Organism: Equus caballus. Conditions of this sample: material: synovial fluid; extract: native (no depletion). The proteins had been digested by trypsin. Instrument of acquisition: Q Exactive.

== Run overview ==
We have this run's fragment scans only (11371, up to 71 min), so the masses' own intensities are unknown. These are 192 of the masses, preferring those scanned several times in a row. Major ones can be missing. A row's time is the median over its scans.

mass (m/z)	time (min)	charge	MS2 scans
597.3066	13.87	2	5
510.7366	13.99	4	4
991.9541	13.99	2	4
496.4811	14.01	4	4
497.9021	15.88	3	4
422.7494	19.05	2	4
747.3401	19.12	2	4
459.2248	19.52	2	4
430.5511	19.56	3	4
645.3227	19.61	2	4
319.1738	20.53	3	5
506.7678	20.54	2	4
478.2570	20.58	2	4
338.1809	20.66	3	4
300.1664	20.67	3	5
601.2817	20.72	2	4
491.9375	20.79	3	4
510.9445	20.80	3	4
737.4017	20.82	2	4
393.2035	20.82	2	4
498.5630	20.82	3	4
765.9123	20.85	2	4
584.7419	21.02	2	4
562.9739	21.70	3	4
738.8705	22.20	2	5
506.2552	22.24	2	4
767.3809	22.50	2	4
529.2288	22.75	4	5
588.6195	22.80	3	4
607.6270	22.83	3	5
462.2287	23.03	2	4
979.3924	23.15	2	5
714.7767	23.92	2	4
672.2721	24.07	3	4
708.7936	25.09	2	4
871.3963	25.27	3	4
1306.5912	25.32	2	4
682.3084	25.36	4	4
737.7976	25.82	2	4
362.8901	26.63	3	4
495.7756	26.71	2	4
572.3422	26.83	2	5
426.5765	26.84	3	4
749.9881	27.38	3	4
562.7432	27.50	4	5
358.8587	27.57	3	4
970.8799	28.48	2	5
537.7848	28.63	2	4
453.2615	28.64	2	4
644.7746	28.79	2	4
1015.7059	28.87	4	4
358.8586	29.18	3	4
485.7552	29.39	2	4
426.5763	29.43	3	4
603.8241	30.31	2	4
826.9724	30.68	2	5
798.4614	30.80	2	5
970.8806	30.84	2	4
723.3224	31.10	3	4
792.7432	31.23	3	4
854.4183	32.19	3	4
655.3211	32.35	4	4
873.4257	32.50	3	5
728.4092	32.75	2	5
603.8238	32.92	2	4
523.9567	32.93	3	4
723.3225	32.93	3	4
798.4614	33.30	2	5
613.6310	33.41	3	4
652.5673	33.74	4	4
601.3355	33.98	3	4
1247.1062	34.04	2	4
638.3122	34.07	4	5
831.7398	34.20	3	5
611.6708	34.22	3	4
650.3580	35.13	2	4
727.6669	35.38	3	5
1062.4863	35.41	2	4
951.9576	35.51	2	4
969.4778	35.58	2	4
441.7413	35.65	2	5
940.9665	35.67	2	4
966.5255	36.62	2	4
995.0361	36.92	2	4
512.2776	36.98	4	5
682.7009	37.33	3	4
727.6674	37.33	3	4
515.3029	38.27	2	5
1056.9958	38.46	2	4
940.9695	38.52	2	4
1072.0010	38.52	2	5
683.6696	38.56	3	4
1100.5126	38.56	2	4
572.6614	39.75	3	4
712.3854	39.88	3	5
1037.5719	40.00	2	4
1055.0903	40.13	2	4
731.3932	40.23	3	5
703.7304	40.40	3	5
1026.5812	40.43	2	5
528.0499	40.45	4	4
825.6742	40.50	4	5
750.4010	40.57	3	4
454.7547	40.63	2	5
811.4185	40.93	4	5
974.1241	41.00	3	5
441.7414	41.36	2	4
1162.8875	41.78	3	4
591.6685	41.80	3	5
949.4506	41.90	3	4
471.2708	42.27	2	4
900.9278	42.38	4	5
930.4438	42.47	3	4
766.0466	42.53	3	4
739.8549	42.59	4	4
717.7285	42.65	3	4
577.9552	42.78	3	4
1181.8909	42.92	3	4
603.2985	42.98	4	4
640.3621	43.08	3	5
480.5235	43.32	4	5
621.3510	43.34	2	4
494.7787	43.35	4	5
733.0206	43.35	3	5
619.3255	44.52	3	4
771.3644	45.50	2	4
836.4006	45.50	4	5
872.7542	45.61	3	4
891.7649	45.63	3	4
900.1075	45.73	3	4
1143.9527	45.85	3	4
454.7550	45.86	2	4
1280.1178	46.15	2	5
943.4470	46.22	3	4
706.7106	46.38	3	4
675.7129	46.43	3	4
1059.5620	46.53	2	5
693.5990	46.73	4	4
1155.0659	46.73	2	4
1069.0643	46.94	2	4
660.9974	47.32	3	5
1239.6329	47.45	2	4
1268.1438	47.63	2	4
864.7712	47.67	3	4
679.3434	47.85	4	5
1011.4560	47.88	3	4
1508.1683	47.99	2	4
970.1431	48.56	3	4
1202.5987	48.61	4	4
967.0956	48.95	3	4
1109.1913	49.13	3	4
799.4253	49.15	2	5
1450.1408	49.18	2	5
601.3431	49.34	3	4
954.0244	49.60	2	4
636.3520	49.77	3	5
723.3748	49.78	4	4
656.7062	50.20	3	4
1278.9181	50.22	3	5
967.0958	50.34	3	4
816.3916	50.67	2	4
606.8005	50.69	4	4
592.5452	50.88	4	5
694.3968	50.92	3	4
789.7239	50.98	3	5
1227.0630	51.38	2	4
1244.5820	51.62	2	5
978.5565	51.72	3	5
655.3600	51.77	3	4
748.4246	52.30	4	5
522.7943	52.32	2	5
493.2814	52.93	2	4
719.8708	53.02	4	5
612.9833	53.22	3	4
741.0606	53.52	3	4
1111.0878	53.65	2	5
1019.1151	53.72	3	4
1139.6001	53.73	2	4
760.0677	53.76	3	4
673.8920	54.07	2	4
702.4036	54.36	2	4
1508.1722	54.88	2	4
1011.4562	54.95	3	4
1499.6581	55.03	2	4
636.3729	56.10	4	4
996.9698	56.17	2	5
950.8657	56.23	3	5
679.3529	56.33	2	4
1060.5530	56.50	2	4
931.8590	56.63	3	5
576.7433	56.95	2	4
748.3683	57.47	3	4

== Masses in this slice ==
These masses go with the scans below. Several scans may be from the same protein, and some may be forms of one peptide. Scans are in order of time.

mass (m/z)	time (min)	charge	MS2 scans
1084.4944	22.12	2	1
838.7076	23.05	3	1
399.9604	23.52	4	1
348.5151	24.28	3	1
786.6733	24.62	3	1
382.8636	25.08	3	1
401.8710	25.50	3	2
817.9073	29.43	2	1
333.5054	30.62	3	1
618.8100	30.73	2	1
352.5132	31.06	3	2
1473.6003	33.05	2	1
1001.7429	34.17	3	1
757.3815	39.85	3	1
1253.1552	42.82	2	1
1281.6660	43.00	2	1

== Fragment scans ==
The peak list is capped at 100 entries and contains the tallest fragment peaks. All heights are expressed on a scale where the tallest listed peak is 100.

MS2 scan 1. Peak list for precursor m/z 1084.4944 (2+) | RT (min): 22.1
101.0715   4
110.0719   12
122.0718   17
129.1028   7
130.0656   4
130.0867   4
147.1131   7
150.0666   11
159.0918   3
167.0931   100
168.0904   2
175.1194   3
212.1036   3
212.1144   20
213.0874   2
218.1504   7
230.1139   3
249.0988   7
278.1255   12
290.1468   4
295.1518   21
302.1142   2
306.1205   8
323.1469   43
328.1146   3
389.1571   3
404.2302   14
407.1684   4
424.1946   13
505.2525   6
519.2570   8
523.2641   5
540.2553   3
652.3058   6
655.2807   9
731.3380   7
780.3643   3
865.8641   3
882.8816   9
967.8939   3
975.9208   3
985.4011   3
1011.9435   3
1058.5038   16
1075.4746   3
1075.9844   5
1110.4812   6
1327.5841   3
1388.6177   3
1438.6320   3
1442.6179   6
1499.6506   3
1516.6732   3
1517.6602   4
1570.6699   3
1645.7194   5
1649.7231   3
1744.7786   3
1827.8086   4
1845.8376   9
Top candidate: (cam)-HQTVEQNTDGRNPDDWAK
Probability: 35%
Close rivals: H(cam)QTVEQNTDGRNPDDWAK [35%]
Source protein: Serotransferrin (TF, P27425), if the peptide is right
Assignments under the best match: 101.0715 -> Q immonium, 110.0719 -> H immonium, 129.1028 -> y1-H2O+, 130.0867 -> y1-NH3+, 147.1131 -> y1+, 159.0918 -> W immonium, 167.0931 -> a1+, 212.1036 -> int NP, 213.0874 -> int PD, 218.1504 -> y2+, 230.1139 -> int QT, 295.1518 -> a2+, 302.1142 -> int DW, 306.1205 -> b2-NH3+, 323.1469 -> b2+, 328.1146 -> int PDD, 404.2302 -> y3+, 407.1684 -> b3-NH3+, 424.1946 -> b3+, 505.2525 -> b4-H2O+, 519.2570 -> y4+, 523.2641 -> b4+, 652.3058 -> b5+, 731.3380 -> y6+, 780.3643 -> b6+, 882.8816 -> b15++, 975.9208 -> b16++, 1058.5038 -> y9+, 1075.9844 -> p-NH3++, 1110.4812 -> b9+, 1388.6177 -> y12+, 1499.6506 -> y13-NH3+, 1516.6732 -> y13+, 1645.7194 -> y14+, 1649.7231 -> b14+, 1744.7786 -> y15+, 1845.8376 -> y16+

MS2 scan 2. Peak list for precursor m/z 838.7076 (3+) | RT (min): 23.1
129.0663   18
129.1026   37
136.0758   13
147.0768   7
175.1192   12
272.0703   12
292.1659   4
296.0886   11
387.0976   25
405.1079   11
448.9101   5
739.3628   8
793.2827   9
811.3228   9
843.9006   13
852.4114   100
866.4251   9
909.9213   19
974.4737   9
Top candidate: EC(cam)DYKDPEQAATGEC(cam)TATVGRR
Probability: 60%
Source protein: Thiol proteinase inhibitor (KNG1, F7C0D9), if the peptide is right
Assignments: 136.0758 -> Y immonium, 175.1192 -> y1+, 272.0703 -> b2-H2O+, 292.1659 -> int YK, 387.0976 -> b3-H2O+, 405.1079 -> b3+, 739.3628 -> y14++, 793.2827 -> b6-H2O+, 843.9006 -> y16-NH3++, 852.4114 -> y16++, 909.9213 -> y17++

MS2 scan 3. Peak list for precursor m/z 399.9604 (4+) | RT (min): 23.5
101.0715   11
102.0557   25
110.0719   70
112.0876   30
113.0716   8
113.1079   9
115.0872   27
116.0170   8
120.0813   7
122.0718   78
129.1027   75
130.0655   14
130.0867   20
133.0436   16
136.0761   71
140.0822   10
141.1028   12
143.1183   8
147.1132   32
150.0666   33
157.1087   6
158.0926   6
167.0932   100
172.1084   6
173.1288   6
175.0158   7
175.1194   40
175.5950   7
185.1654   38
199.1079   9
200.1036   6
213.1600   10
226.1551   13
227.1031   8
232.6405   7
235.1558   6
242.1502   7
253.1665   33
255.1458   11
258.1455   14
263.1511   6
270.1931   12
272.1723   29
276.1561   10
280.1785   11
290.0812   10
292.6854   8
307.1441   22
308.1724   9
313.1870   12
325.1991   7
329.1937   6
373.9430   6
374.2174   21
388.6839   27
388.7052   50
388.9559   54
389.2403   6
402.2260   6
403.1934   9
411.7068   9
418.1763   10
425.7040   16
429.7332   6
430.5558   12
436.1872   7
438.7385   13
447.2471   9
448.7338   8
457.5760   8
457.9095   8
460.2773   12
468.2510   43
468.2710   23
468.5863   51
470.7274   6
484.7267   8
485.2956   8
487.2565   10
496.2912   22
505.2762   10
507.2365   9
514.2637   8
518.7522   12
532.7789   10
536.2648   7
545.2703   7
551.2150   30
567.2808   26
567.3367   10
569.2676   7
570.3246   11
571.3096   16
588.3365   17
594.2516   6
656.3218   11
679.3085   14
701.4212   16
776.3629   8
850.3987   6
Top candidate: (cam)-HLRPC(cam)EYVGRPR
Probability: 40%
Close rivals: H(cam)LRPC(cam)EYVGRPR [35%]
Source protein: Thiol proteinase inhibitor (KNG1, F7C0D9), if the peptide is right
Assignments under the best match: 102.0557 -> E immonium, 110.0719 -> H immonium, 112.0876 -> R-NH3 immonium, 133.0436 -> C(cam) immonium, 136.0761 -> Y immonium, 157.1087 -> y1-H2O+, 158.0926 -> y1-NH3+, 167.0932 -> a1+, 175.1194 -> y1+, 232.6405 -> b3++, 255.1458 -> y2-NH3+, 272.1723 -> y2+, 280.1785 -> a2+, 292.6854 -> y5++, 308.1724 -> b2+, 374.2174 -> y6++, 425.7040 -> b6++, 429.7332 -> y7-H2O++, 430.5558 -> y10+++, 438.7385 -> y7++, 447.2471 -> b3-NH3+, 468.2510 -> y11+++, 468.2710 -> y4-NH3+, 468.5863 -> y11+++ iso1, 485.2956 -> y4+, 507.2365 -> b7++, 518.7522 -> y8++, 567.2808 -> y9++, 567.3367 -> y5-NH3+, 850.3987 -> b6+

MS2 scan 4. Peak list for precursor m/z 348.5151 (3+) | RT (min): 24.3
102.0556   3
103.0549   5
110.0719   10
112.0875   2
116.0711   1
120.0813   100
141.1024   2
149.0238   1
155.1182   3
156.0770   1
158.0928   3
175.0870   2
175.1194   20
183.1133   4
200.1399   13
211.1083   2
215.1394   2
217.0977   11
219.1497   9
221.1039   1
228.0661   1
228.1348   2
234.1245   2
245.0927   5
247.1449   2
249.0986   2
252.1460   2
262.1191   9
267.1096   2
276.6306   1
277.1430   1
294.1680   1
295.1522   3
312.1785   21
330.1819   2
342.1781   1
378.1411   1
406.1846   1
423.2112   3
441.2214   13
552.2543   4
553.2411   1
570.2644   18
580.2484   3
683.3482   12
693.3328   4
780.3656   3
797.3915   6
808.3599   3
Top candidate: VFNLEEHR
Probability: 99%
Source protein: Histidine-rich glycoprotein (hrg, A0A915VF08)
Assignments: 102.0556 -> E immonium, 110.0719 -> H immonium, 112.0875 -> R-NH3 immonium, 120.0813 -> F immonium, 158.0928 -> y1-NH3+, 175.1194 -> y1+, 200.1399 -> int NL-CO, 219.1497 -> a2+, 228.1348 -> int NL, 234.1245 -> int FN-CO, 247.1449 -> b2+, 249.0986 -> int EH-H2O, 262.1191 -> int FN, 267.1096 -> int EH, 276.6306 -> y4-H2O++, 294.1680 -> y2-H2O+, 295.1522 -> y2-NH3+, 312.1785 -> y2+, 342.1781 -> y5++, 423.2112 -> y3-H2O+, 441.2214 -> y3+, 552.2543 -> y4-H2O+, 553.2411 -> y4-NH3+, 570.2644 -> y4+, 683.3482 -> y5+, 780.3656 -> y6-NH3+, 797.3915 -> y6+

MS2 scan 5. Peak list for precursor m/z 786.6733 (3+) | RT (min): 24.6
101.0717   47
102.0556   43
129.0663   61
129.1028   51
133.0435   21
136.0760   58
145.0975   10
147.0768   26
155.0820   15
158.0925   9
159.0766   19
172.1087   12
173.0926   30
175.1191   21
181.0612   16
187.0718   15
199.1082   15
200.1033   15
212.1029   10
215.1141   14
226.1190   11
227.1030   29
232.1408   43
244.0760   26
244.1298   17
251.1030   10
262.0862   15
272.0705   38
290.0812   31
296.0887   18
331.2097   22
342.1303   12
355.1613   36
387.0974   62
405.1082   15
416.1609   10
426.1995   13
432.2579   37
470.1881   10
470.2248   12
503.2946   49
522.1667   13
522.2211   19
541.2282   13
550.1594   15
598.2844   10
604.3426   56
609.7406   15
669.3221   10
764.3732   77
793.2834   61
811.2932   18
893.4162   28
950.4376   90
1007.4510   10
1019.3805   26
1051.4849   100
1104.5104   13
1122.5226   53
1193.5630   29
Top candidate: EC(cam)DYKDPEQAATGEC(cam)TATVGR
Probability: 99%
Source protein: Thiol proteinase inhibitor (KNG1, F7C0D9)
Assignments: 101.0717 -> Q immonium, 102.0556 -> a1+, 133.0435 -> C(cam) immonium, 136.0760 -> Y immonium, 145.0975 -> int AT-CO, 155.0820 -> int AT-H2O, 158.0925 -> y1-NH3+, 159.0766 -> int TG, 172.1087 -> int QA-CO, 173.0926 -> int AT, 175.1191 -> y1+, 187.0718 -> int GE, 199.1082 -> int PE-CO, 200.1033 -> int QA, 215.1141 -> y2-NH3+, 227.1030 -> int PE, 232.1408 -> y2+, 244.1298 -> int KD, 262.0862 -> a2+, 272.0705 -> b2-H2O+, 290.0812 -> b2+, 331.2097 -> y3+, 342.1303 -> int DPE, 355.1613 -> int PEQ, 387.0974 -> b3-H2O+, 405.1082 -> b3+, 426.1995 -> int PEQA, 432.2579 -> y4+, 470.1881 -> int DPEQ, 470.2248 -> int KDPE, 503.2946 -> y5+, 522.2211 -> int DYKD, 550.1594 -> b4-H2O+, 598.2844 -> int PEQAAT, 604.3426 -> y6+, 609.7406 -> b10-H2O++, 764.3732 -> y7+, 793.2834 -> b6-H2O+, 811.2932 -> b6+, 893.4162 -> y8+, 950.4376 -> y9+, 1019.3805 -> b8-H2O+, 1051.4849 -> y10+, 1104.5104 -> y11-H2O+, 1122.5226 -> y11+, 1193.5630 -> y12+

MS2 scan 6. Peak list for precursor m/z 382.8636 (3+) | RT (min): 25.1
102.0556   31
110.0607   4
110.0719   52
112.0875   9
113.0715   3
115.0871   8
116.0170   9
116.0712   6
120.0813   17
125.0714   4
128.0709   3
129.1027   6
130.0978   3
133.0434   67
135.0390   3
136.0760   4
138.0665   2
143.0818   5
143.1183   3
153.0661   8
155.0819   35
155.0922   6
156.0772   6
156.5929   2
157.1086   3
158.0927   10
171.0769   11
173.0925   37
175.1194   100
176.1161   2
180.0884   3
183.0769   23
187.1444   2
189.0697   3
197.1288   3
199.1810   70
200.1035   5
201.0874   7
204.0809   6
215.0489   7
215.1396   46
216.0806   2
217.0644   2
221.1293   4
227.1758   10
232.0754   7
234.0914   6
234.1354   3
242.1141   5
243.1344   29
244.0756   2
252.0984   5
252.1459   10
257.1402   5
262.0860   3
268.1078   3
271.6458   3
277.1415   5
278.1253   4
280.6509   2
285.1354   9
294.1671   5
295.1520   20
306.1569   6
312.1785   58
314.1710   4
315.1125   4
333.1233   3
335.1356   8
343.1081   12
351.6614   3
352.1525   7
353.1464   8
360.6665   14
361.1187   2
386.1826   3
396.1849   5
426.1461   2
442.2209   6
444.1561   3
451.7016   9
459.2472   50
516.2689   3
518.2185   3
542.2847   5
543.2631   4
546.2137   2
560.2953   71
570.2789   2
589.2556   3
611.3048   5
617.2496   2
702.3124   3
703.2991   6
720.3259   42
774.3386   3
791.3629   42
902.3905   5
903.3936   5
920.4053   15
Top candidate: LLEAC(cam)TFHR
Probability: 99%
Source protein: Serotransferrin (TF, P27425)
Assignments: 102.0556 -> E immonium, 110.0719 -> H immonium, 112.0875 -> R-NH3 immonium, 120.0813 -> F immonium, 133.0434 -> C(cam) immonium, 156.5929 -> y2++, 157.1086 -> y1-H2O+, 158.0927 -> y1-NH3+, 173.0925 -> int EA-CO, 175.1194 -> y1+, 183.0769 -> int EA-H2O, 199.1810 -> a2+, 201.0874 -> int EA, 204.0809 -> int AC(cam)-CO, 215.1396 -> int LE-CO, 227.1758 -> b2+, 232.0754 -> int AC(cam), 234.0914 -> int C(cam)T-CO, 243.1344 -> int LE, 244.0756 -> int C(cam)T-H2O, 257.1402 -> int FH-CO, 262.0860 -> int C(cam)T, 271.6458 -> y4-H2O++, 280.6509 -> y4++, 285.1354 -> int FH, 294.1671 -> y2-H2O+, 295.1520 -> y2-NH3+, 312.1785 -> y2+, 314.1710 -> int LEA, 315.1125 -> int AC(cam)T-H2O, 333.1233 -> int AC(cam)T, 343.1081 -> int EAC(cam)-H2O, 351.6614 -> y5-H2O++, 352.1525 -> y5-NH3++, 360.6665 -> y5++, 361.1187 -> int EAC(cam), 386.1826 -> int TFH, 396.1849 -> y6++, 442.2209 -> y3-NH3+, 451.7016 -> y7-H2O++, 459.2472 -> y3+, 542.2847 -> y4-H2O+, 543.2631 -> y4-NH3+, 546.2137 -> int C(cam)TFH, 560.2953 -> y4+, 702.3124 -> y5-H2O+, 703.2991 -> y5-NH3+, 720.3259 -> y5+, 774.3386 -> y6-NH3+, 791.3629 -> y6+, 902.3905 -> y7-H2O+, 903.3936 -> y7-H2O+ iso1, 920.4053 -> y7+

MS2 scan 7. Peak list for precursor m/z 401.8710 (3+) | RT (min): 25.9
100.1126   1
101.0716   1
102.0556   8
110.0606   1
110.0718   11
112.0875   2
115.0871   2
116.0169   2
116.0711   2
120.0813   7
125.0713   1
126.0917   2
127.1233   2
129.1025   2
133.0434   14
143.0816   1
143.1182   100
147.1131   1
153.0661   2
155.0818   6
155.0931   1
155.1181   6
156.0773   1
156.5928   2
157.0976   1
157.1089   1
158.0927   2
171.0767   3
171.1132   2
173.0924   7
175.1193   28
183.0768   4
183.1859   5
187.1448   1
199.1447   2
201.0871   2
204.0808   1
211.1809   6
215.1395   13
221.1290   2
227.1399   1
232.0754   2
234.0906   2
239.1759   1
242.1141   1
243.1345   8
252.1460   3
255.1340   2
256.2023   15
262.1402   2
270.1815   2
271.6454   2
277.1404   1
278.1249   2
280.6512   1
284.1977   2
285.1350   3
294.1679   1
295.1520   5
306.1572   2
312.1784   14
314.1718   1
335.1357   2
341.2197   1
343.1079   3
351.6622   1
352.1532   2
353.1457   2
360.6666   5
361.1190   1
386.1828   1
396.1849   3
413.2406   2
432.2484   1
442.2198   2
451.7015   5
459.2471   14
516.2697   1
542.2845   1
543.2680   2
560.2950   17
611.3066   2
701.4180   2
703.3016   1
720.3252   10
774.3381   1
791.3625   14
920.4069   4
Compared with scan 6, the neutral mass is about 57.02 Da heavier. Recurring here: scan 6's y3+, y4+, y4++, y5+, y5++, y6+, y6++ and y7+. Moved by the same mass: that scan's b2+ to 284.1977.
Top candidate: (cam)-LLEAC(cam)TFHR
Probability: 90%
Source protein: Serotransferrin (TF, P27425)
Assignments: 102.0556 -> E immonium, 110.0718 -> H immonium, 112.0875 -> R-NH3 immonium, 120.0813 -> F immonium, 133.0434 -> C(cam) immonium, 143.1182 -> a1+, 156.5928 -> y2++, 157.1089 -> y1-H2O+, 158.0927 -> y1-NH3+, 171.1132 -> b1+, 173.0924 -> int EA-CO, 175.1193 -> y1+, 183.0768 -> int EA-H2O, 201.0871 -> int EA, 204.0808 -> int AC(cam)-CO, 215.1395 -> int LE-CO, 232.0754 -> int AC(cam), 243.1345 -> int LE, 256.2023 -> a2+, 271.6454 -> y4-H2O++, 280.6512 -> y4++, 284.1977 -> b2+, 285.1350 -> int FH, 294.1679 -> y2-H2O+, 295.1520 -> y2-NH3+, 312.1784 -> y2+, 314.1718 -> int LEA, 343.1079 -> int EAC(cam)-H2O, 351.6622 -> y5-H2O++, 352.1532 -> y5-NH3++, 360.6666 -> y5++, 361.1190 -> int EAC(cam), 386.1828 -> int TFH, 396.1849 -> y6++, 413.2406 -> b3+, 442.2198 -> y3-NH3+, 451.7015 -> y7-H2O++, 459.2471 -> y3+, 542.2845 -> y4-H2O+, 543.2680 -> y4-NH3+, 560.2950 -> y4+, 703.3016 -> y5-NH3+, 720.3252 -> y5+, 774.3381 -> y6-NH3+, 791.3625 -> y6+, 920.4069 -> y7+

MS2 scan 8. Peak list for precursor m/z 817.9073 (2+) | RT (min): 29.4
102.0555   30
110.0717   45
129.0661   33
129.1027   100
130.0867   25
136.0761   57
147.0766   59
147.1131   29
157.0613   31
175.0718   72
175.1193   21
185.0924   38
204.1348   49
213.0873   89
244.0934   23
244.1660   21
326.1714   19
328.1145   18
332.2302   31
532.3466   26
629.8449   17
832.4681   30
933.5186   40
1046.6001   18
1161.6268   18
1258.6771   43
Top candidate: SSSDPDLTWNSLKGK
Probability: 99%
Source protein: Serotransferrin (TF, P27425)
Assignments: 129.1027 -> y1-H2O+, 130.0867 -> y1-NH3+, 147.0766 -> a2+, 147.1131 -> y1+, 157.0613 -> b2-H2O+, 175.0718 -> b2+, 185.0924 -> int DP-CO, 204.1348 -> y2+, 213.0873 -> int DP, 244.0934 -> b3-H2O+, 326.1714 -> int PDL, 328.1145 -> int DPD, 332.2302 -> y3+, 532.3466 -> y5+, 629.8449 -> y11++, 832.4681 -> y7+, 933.5186 -> y8+, 1046.6001 -> y9+, 1161.6268 -> y10+, 1258.6771 -> y11+

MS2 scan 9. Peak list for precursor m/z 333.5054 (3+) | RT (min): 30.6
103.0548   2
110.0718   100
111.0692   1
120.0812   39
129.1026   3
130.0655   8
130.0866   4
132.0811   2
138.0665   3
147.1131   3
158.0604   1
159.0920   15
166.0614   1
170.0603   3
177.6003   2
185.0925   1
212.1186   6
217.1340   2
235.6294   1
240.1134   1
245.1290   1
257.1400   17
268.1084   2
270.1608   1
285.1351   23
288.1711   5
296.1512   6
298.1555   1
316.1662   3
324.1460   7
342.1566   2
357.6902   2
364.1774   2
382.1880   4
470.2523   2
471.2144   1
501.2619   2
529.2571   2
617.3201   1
Top candidate: HFPFHWK
Probability: 90%
Source protein: Histidine-rich glycoprotein (hrg, A0A915VF08)
Assignments: 110.0718 -> H immonium, 120.0812 -> F immonium, 129.1026 -> y1-H2O+, 130.0866 -> y1-NH3+, 147.1131 -> y1+, 159.0920 -> W immonium, 217.1340 -> int FP-CO, 235.6294 -> y3++, 245.1290 -> int FP, 257.1400 -> a2+, 285.1351 -> b2+, 296.1512 -> int HW-CO, 316.1662 -> y2-NH3+, 324.1460 -> int HW, 357.6902 -> y5++, 364.1774 -> b3-H2O+, 382.1880 -> b3+, 470.2523 -> y3+, 471.2144 -> int FHW, 501.2619 -> a4+, 529.2571 -> b4+, 617.3201 -> y4+

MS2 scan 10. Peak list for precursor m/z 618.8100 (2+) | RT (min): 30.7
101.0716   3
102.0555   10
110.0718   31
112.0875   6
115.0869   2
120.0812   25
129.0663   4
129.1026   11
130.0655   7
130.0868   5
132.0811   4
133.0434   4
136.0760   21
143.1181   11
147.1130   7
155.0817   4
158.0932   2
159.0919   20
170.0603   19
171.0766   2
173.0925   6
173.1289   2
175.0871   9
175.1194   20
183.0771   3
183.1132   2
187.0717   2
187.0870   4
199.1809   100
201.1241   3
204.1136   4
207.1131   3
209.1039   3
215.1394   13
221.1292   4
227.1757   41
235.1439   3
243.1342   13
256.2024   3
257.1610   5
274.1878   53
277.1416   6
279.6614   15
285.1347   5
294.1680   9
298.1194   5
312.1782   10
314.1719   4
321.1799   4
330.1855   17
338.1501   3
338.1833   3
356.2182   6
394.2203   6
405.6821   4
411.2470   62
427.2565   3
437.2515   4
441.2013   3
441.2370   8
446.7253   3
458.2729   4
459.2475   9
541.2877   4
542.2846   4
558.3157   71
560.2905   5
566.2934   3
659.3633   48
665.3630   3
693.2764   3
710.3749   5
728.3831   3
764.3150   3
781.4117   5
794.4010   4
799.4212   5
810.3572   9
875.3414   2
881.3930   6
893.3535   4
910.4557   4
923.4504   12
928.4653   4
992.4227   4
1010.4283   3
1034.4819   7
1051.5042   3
Relative to scan 6, the neutral mass is about 90.04 Da heavier. Recurring here: that scan's b2+. Shifted by that mass, divided by the ion's charge: scan 6's y5+ to 810.3572 (y6+ here), y5++ to 405.6821 (y6++ here), y6+ to 881.3930 (y7+ here), y6++ to 441.2013 (y7++ here), y7+ to 1010.4283 (y8+ here).
Top candidate: LLEAC(triox)TFHRV
Probability: 90%
Source protein: Serotransferrin (TF, P27425)
Assignments: 102.0555 -> E immonium, 110.0718 -> H immonium, 112.0875 -> R-NH3 immonium, 120.0812 -> F immonium, 199.1809 -> a2+, 215.1394 -> int LE-CO, 227.1757 -> b2+, 243.1342 -> int LE, 257.1610 -> y2-NH3+, 274.1878 -> y2+, 285.1347 -> int FH, 294.1680 -> int HR, 314.1719 -> int LEA, 321.1799 -> y5-H2O++, 330.1855 -> y5++, 356.2182 -> b3+, 394.2203 -> y3-NH3+, 405.6821 -> y6++, 411.2470 -> y3+, 427.2565 -> b4+, 441.2013 -> y7++, 441.2370 -> int FHR, 541.2877 -> y4-NH3+, 542.2846 -> int TFHR, 558.3157 -> y4+, 659.3633 -> y5+, 810.3572 -> y6+, 881.3930 -> y7+, 992.4227 -> y8-H2O+, 1010.4283 -> y8+

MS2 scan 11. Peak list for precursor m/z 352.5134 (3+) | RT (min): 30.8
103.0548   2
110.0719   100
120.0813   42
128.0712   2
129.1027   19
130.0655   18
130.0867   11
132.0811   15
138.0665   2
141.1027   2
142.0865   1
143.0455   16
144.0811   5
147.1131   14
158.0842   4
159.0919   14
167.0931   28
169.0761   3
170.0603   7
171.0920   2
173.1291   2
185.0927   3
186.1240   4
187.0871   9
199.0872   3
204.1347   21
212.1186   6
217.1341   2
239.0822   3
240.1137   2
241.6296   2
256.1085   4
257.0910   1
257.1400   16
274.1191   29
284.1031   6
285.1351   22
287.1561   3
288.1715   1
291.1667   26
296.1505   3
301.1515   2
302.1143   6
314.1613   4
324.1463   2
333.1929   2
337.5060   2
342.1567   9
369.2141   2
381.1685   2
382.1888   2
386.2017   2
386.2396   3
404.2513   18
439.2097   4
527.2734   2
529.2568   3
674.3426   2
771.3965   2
Compared with scan 9, this peptide measures about 57.02 Da heavier. The peaks in common include scan 9's b2+, b3+, b4+ and y1+. Shifted by that mass, divided by the ion's charge: scan 9's y3+ to 527.2734, y4+ to 674.3426, y5++ to 386.2017.
Top candidate: HFPFH(cam)WK
Probability: 75%
Source protein: Histidine-rich glycoprotein (hrg, A0A915VF08), if the peptide is right
Assignments: 110.0719 -> H immonium, 120.0813 -> F immonium, 129.1027 -> y1-H2O+, 130.0867 -> y1-NH3+, 147.1131 -> y1+, 159.0919 -> W immonium, 257.1400 -> a2+, 285.1351 -> b2+, 314.1613 -> int FH(cam)-CO, 333.1929 -> y2+, 342.1567 -> int FH(cam), 381.1685 -> int H(cam)W, 382.1888 -> b3+, 386.2017 -> y5++, 439.2097 -> int PFH(cam), 527.2734 -> y3+, 529.2568 -> b4+, 674.3426 -> y4+, 771.3965 -> y5+

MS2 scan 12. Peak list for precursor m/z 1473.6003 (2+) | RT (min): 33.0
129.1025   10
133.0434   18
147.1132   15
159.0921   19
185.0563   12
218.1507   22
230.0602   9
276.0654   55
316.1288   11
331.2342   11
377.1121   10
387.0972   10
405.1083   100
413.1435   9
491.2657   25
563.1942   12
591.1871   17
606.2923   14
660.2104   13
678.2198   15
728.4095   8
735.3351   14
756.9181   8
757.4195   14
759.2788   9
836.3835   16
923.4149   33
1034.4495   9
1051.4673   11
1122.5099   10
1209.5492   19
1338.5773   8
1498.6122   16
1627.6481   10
Top candidate: C(cam)DEWSVNSGGNIEC(cam)ESAQSTEDC(cam)IAK
Probability: 99%
Source protein: Serotransferrin (TF, P27425)
Assignments: 129.1025 -> y1-H2O+, 133.0434 -> a1+, 147.1132 -> y1+, 159.0921 -> W immonium, 218.1507 -> y2+, 276.0654 -> b2+, 316.1288 -> int EW, 331.2342 -> y3+, 377.1121 -> a3+, 387.0972 -> b3-H2O+, 405.1083 -> b3+, 491.2657 -> y4+, 563.1942 -> a4+, 591.1871 -> b4+, 606.2923 -> y5+, 660.2104 -> b5-H2O+, 678.2198 -> b5+, 735.3351 -> y6+, 759.2788 -> b6-H2O+, 836.3835 -> y7+, 923.4149 -> y8+, 1034.4495 -> y9-NH3+, 1051.4673 -> y9+, 1122.5099 -> y10+, 1209.5492 -> y11+, 1338.5773 -> y12+, 1498.6122 -> y13+, 1627.6481 -> y14+

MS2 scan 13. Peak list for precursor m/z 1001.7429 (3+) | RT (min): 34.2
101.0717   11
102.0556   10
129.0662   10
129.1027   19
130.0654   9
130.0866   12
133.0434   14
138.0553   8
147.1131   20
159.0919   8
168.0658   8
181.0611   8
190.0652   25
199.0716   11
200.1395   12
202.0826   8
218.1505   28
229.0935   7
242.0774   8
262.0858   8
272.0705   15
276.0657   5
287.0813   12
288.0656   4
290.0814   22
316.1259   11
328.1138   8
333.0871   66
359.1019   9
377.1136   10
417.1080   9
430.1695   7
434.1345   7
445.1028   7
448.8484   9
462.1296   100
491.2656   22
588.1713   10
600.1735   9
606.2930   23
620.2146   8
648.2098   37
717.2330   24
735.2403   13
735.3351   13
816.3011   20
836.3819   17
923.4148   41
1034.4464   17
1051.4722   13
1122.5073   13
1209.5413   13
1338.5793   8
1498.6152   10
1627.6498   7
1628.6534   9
Against scan 12, the neutral mass is about 57.02 Da heavier. The peaks in common include that scan's y7+, y8+, y9+, y10+, y11+, y12+, y13+ and y14+. Moved by the same mass: that scan's b2+ to 333.0871, b3+ to 462.1296, b4+ to 648.2098, b5+ to 735.2403.
Top candidate: (cam)-C(cam)DEWSVNSGGNIEC(cam)ESAQSTEDC(cam)IAK
Probability: 75%
Source protein: Serotransferrin (TF, P27425), if the peptide is right
Assignments: 101.0717 -> Q immonium, 102.0556 -> E immonium, 129.1027 -> y1-H2O+, 130.0866 -> y1-NH3+, 133.0434 -> C(cam) immonium, 147.1131 -> y1+, 159.0919 -> W immonium, 190.0652 -> a1+, 200.1395 -> y2-H2O+, 202.0826 -> int NS, 218.1505 -> y2+, 229.0935 -> int GGN, 262.0858 -> int EC(cam)-CO, 272.0705 -> int EC(cam)-H2O, 276.0657 -> int DC(cam), 290.0814 -> int EC(cam), 316.1259 -> int NSGG, 333.0871 -> b2+, 359.1019 -> int C(cam)ES-H2O, 377.1136 -> int C(cam)ES, 434.1345 -> a3+, 462.1296 -> b3+, 491.2656 -> y4+, 606.2930 -> y5+, 620.2146 -> a4+, 648.2098 -> b4+, 717.2330 -> b5-H2O+, 735.2403 -> b5+, 735.3351 -> y6+, 816.3011 -> b6-H2O+, 836.3819 -> y7+, 923.4148 -> y8+, 1034.4464 -> y9-NH3+, 1051.4722 -> y9+, 1122.5073 -> y10+, 1209.5413 -> y11+, 1338.5793 -> y12+, 1498.6152 -> y13+, 1627.6498 -> y14+, 1628.6534 -> y14+ iso1

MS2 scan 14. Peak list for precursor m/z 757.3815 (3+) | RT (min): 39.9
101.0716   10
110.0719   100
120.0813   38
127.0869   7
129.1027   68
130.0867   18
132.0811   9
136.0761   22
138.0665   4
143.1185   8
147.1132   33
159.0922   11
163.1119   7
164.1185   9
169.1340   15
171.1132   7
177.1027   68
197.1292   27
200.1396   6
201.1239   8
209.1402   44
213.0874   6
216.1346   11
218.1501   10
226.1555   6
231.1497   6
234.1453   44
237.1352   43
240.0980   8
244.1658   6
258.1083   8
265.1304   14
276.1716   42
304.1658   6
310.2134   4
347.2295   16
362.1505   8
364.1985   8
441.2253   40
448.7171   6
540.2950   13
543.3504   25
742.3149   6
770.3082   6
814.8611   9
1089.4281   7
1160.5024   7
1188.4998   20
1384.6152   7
Top candidate: (cam)-FVHVPDTFDGHFDGVPVISK
Probability: 35%
Source protein: Inter-alpha-trypsin inhibitor heavy chain 2 (ITIH2, F7DAF6), if the peptide is right
Assignments: 110.0719 -> H immonium, 120.0813 -> F immonium, 129.1027 -> y1-H2O+, 130.0867 -> y1-NH3+, 147.1132 -> y1+, 169.1340 -> int VP-CO, 177.1027 -> a1+, 197.1292 -> int VP, 201.1239 -> int IS, 209.1402 -> int VH-CO, 213.0874 -> int PD, 216.1346 -> y2-H2O+, 234.1453 -> y2+, 237.1352 -> int VH, 276.1716 -> a2+, 304.1658 -> b2+, 310.2134 -> int PVI, 347.2295 -> y3+, 441.2253 -> b3+, 540.2950 -> b4+, 543.3504 -> y5+, 814.8611 -> b14++

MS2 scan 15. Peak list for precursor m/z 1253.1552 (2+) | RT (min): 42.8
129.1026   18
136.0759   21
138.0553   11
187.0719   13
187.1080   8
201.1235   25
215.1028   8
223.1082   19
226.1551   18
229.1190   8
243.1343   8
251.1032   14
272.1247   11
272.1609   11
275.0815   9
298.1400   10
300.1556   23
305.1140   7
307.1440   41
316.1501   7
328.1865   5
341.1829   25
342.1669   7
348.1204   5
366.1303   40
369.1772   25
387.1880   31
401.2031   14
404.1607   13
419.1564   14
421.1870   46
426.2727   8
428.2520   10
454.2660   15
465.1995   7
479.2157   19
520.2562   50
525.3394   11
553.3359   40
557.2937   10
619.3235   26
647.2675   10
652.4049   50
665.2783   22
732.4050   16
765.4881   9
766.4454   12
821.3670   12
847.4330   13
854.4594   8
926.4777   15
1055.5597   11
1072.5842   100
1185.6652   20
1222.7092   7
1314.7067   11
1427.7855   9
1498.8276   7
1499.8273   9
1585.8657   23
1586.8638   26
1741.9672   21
Top candidate: ADLSYDVGVSALEIPKDIVVNC(cam)K
Probability: 99%
Source protein: Histidine-rich glycoprotein (hrg, A0A915VF08)
Assignments: 129.1026 -> y1-H2O+, 136.0759 -> Y immonium, 187.0719 -> b2+, 187.1080 -> int VS, 201.1235 -> int LS, 215.1028 -> int DV, 223.1082 -> int SY-CO, 226.1551 -> int PK, 229.1190 -> int DL, 243.1343 -> int LE, 251.1032 -> int SY, 272.1247 -> int DVG, 272.1609 -> a3+, 275.0815 -> int NC(cam), 298.1400 -> int DLS-H2O, 300.1556 -> b3+, 307.1440 -> y2+, 316.1501 -> int DLS, 328.1865 -> int DIV, 341.1829 -> int PKD, 348.1204 -> int SYD-H2O, 366.1303 -> int SYD, 369.1772 -> b4-H2O+, 387.1880 -> b4+, 401.2031 -> int SALE, 404.1607 -> y3-NH3+, 421.1870 -> y3+, 426.2727 -> int IVVN, 454.2660 -> int IPKD, 465.1995 -> int SYDV, 479.2157 -> int DLSY, 520.2562 -> y4+, 553.3359 -> int PKDIV, 619.3235 -> y5+, 647.2675 -> b6-H2O+, 652.4049 -> int PKDIVV, 665.2783 -> b6+, 732.4050 -> y6+, 821.3670 -> b8+, 847.4330 -> y7+, 1055.5597 -> y9-NH3+, 1072.5842 -> y9+, 1185.6652 -> y10+, 1314.7067 -> y11+, 1427.7855 -> y12+, 1498.8276 -> y13+, 1499.8273 -> y13+ iso1, 1585.8657 -> y14+, 1586.8638 -> y14+ iso1, 1741.9672 -> y16+

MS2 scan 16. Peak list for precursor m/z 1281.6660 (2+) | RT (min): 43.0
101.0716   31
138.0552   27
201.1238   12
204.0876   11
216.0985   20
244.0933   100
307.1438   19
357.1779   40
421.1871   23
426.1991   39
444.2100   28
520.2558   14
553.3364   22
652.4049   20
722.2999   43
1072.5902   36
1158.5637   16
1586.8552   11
Top candidate: (cam)-ADLSYDVGVSALEIPKDIVVNC(cam)K
Probability: 40%
Source protein: Histidine-rich glycoprotein (hrg, A0A915VF08), if the peptide is right
Assignments: 101.0716 -> a1+, 201.1238 -> int LS, 216.0985 -> a2+, 244.0933 -> b2+, 307.1438 -> y2+, 357.1779 -> b3+, 421.1871 -> y3+, 426.1991 -> b4-H2O+, 444.2100 -> b4+, 520.2558 -> y4+, 553.3364 -> int PKDIV, 652.4049 -> int PKDIVV, 722.2999 -> b6+, 1072.5902 -> y9+

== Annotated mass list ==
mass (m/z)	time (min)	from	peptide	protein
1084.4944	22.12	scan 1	(cam)-HQTVEQNTDGRNPDDWAK (only a guess)	TF, if the peptide is right
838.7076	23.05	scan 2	EC(cam)DYKDPEQAATGEC(cam)TATVGRR (uncertain)	KNG1, if the peptide is right
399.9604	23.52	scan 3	(cam)-HLRPC(cam)EYVGRPR (only a guess)	KNG1, if the peptide is right
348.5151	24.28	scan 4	VFNLEEHR	hrg
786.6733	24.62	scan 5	EC(cam)DYKDPEQAATGEC(cam)TATVGR	KNG1
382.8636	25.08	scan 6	LLEAC(cam)TFHR	TF
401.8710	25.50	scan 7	(cam)-LLEAC(cam)TFHR	TF
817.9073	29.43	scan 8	SSSDPDLTWNSLKGK	TF
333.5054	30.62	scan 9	HFPFHWK	hrg
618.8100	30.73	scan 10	LLEAC(triox)TFHRV	TF
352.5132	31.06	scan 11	HFPFH(cam)WK (uncertain)	hrg, if the peptide is right
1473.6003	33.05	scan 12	C(cam)DEWSVNSGGNIEC(cam)ESAQSTEDC(cam)IAK	TF
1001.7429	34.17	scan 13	(cam)-C(cam)DEWSVNSGGNIEC(cam)ESAQSTEDC(cam)IAK (uncertain)	TF, if the peptide is right
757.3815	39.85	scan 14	(cam)-FVHVPDTFDGHFDGVPVISK (only a guess)	ITIH2, if the peptide is right
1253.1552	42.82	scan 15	ADLSYDVGVSALEIPKDIVVNC(cam)K	hrg
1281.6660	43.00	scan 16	(cam)-ADLSYDVGVSALEIPKDIVVNC(cam)K (only a guess)	hrg, if the peptide is right

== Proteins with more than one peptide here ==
- Scans 4, 9 and 15: 3 peptides of Histidine-rich glycoprotein (hrg, A0A915VF08). These scans cover residues 223-253 and 431-437 of its 509 residues. Scans 11 and 16 may belong here too.
- Scans 6, 7, 8, 10 and 12: 4 peptides of Serotransferrin (TF, P27425). These scans cover residues 376-401, 457-471 and 697-706 of its 706 residues. Scans 1 and 13 may belong here too.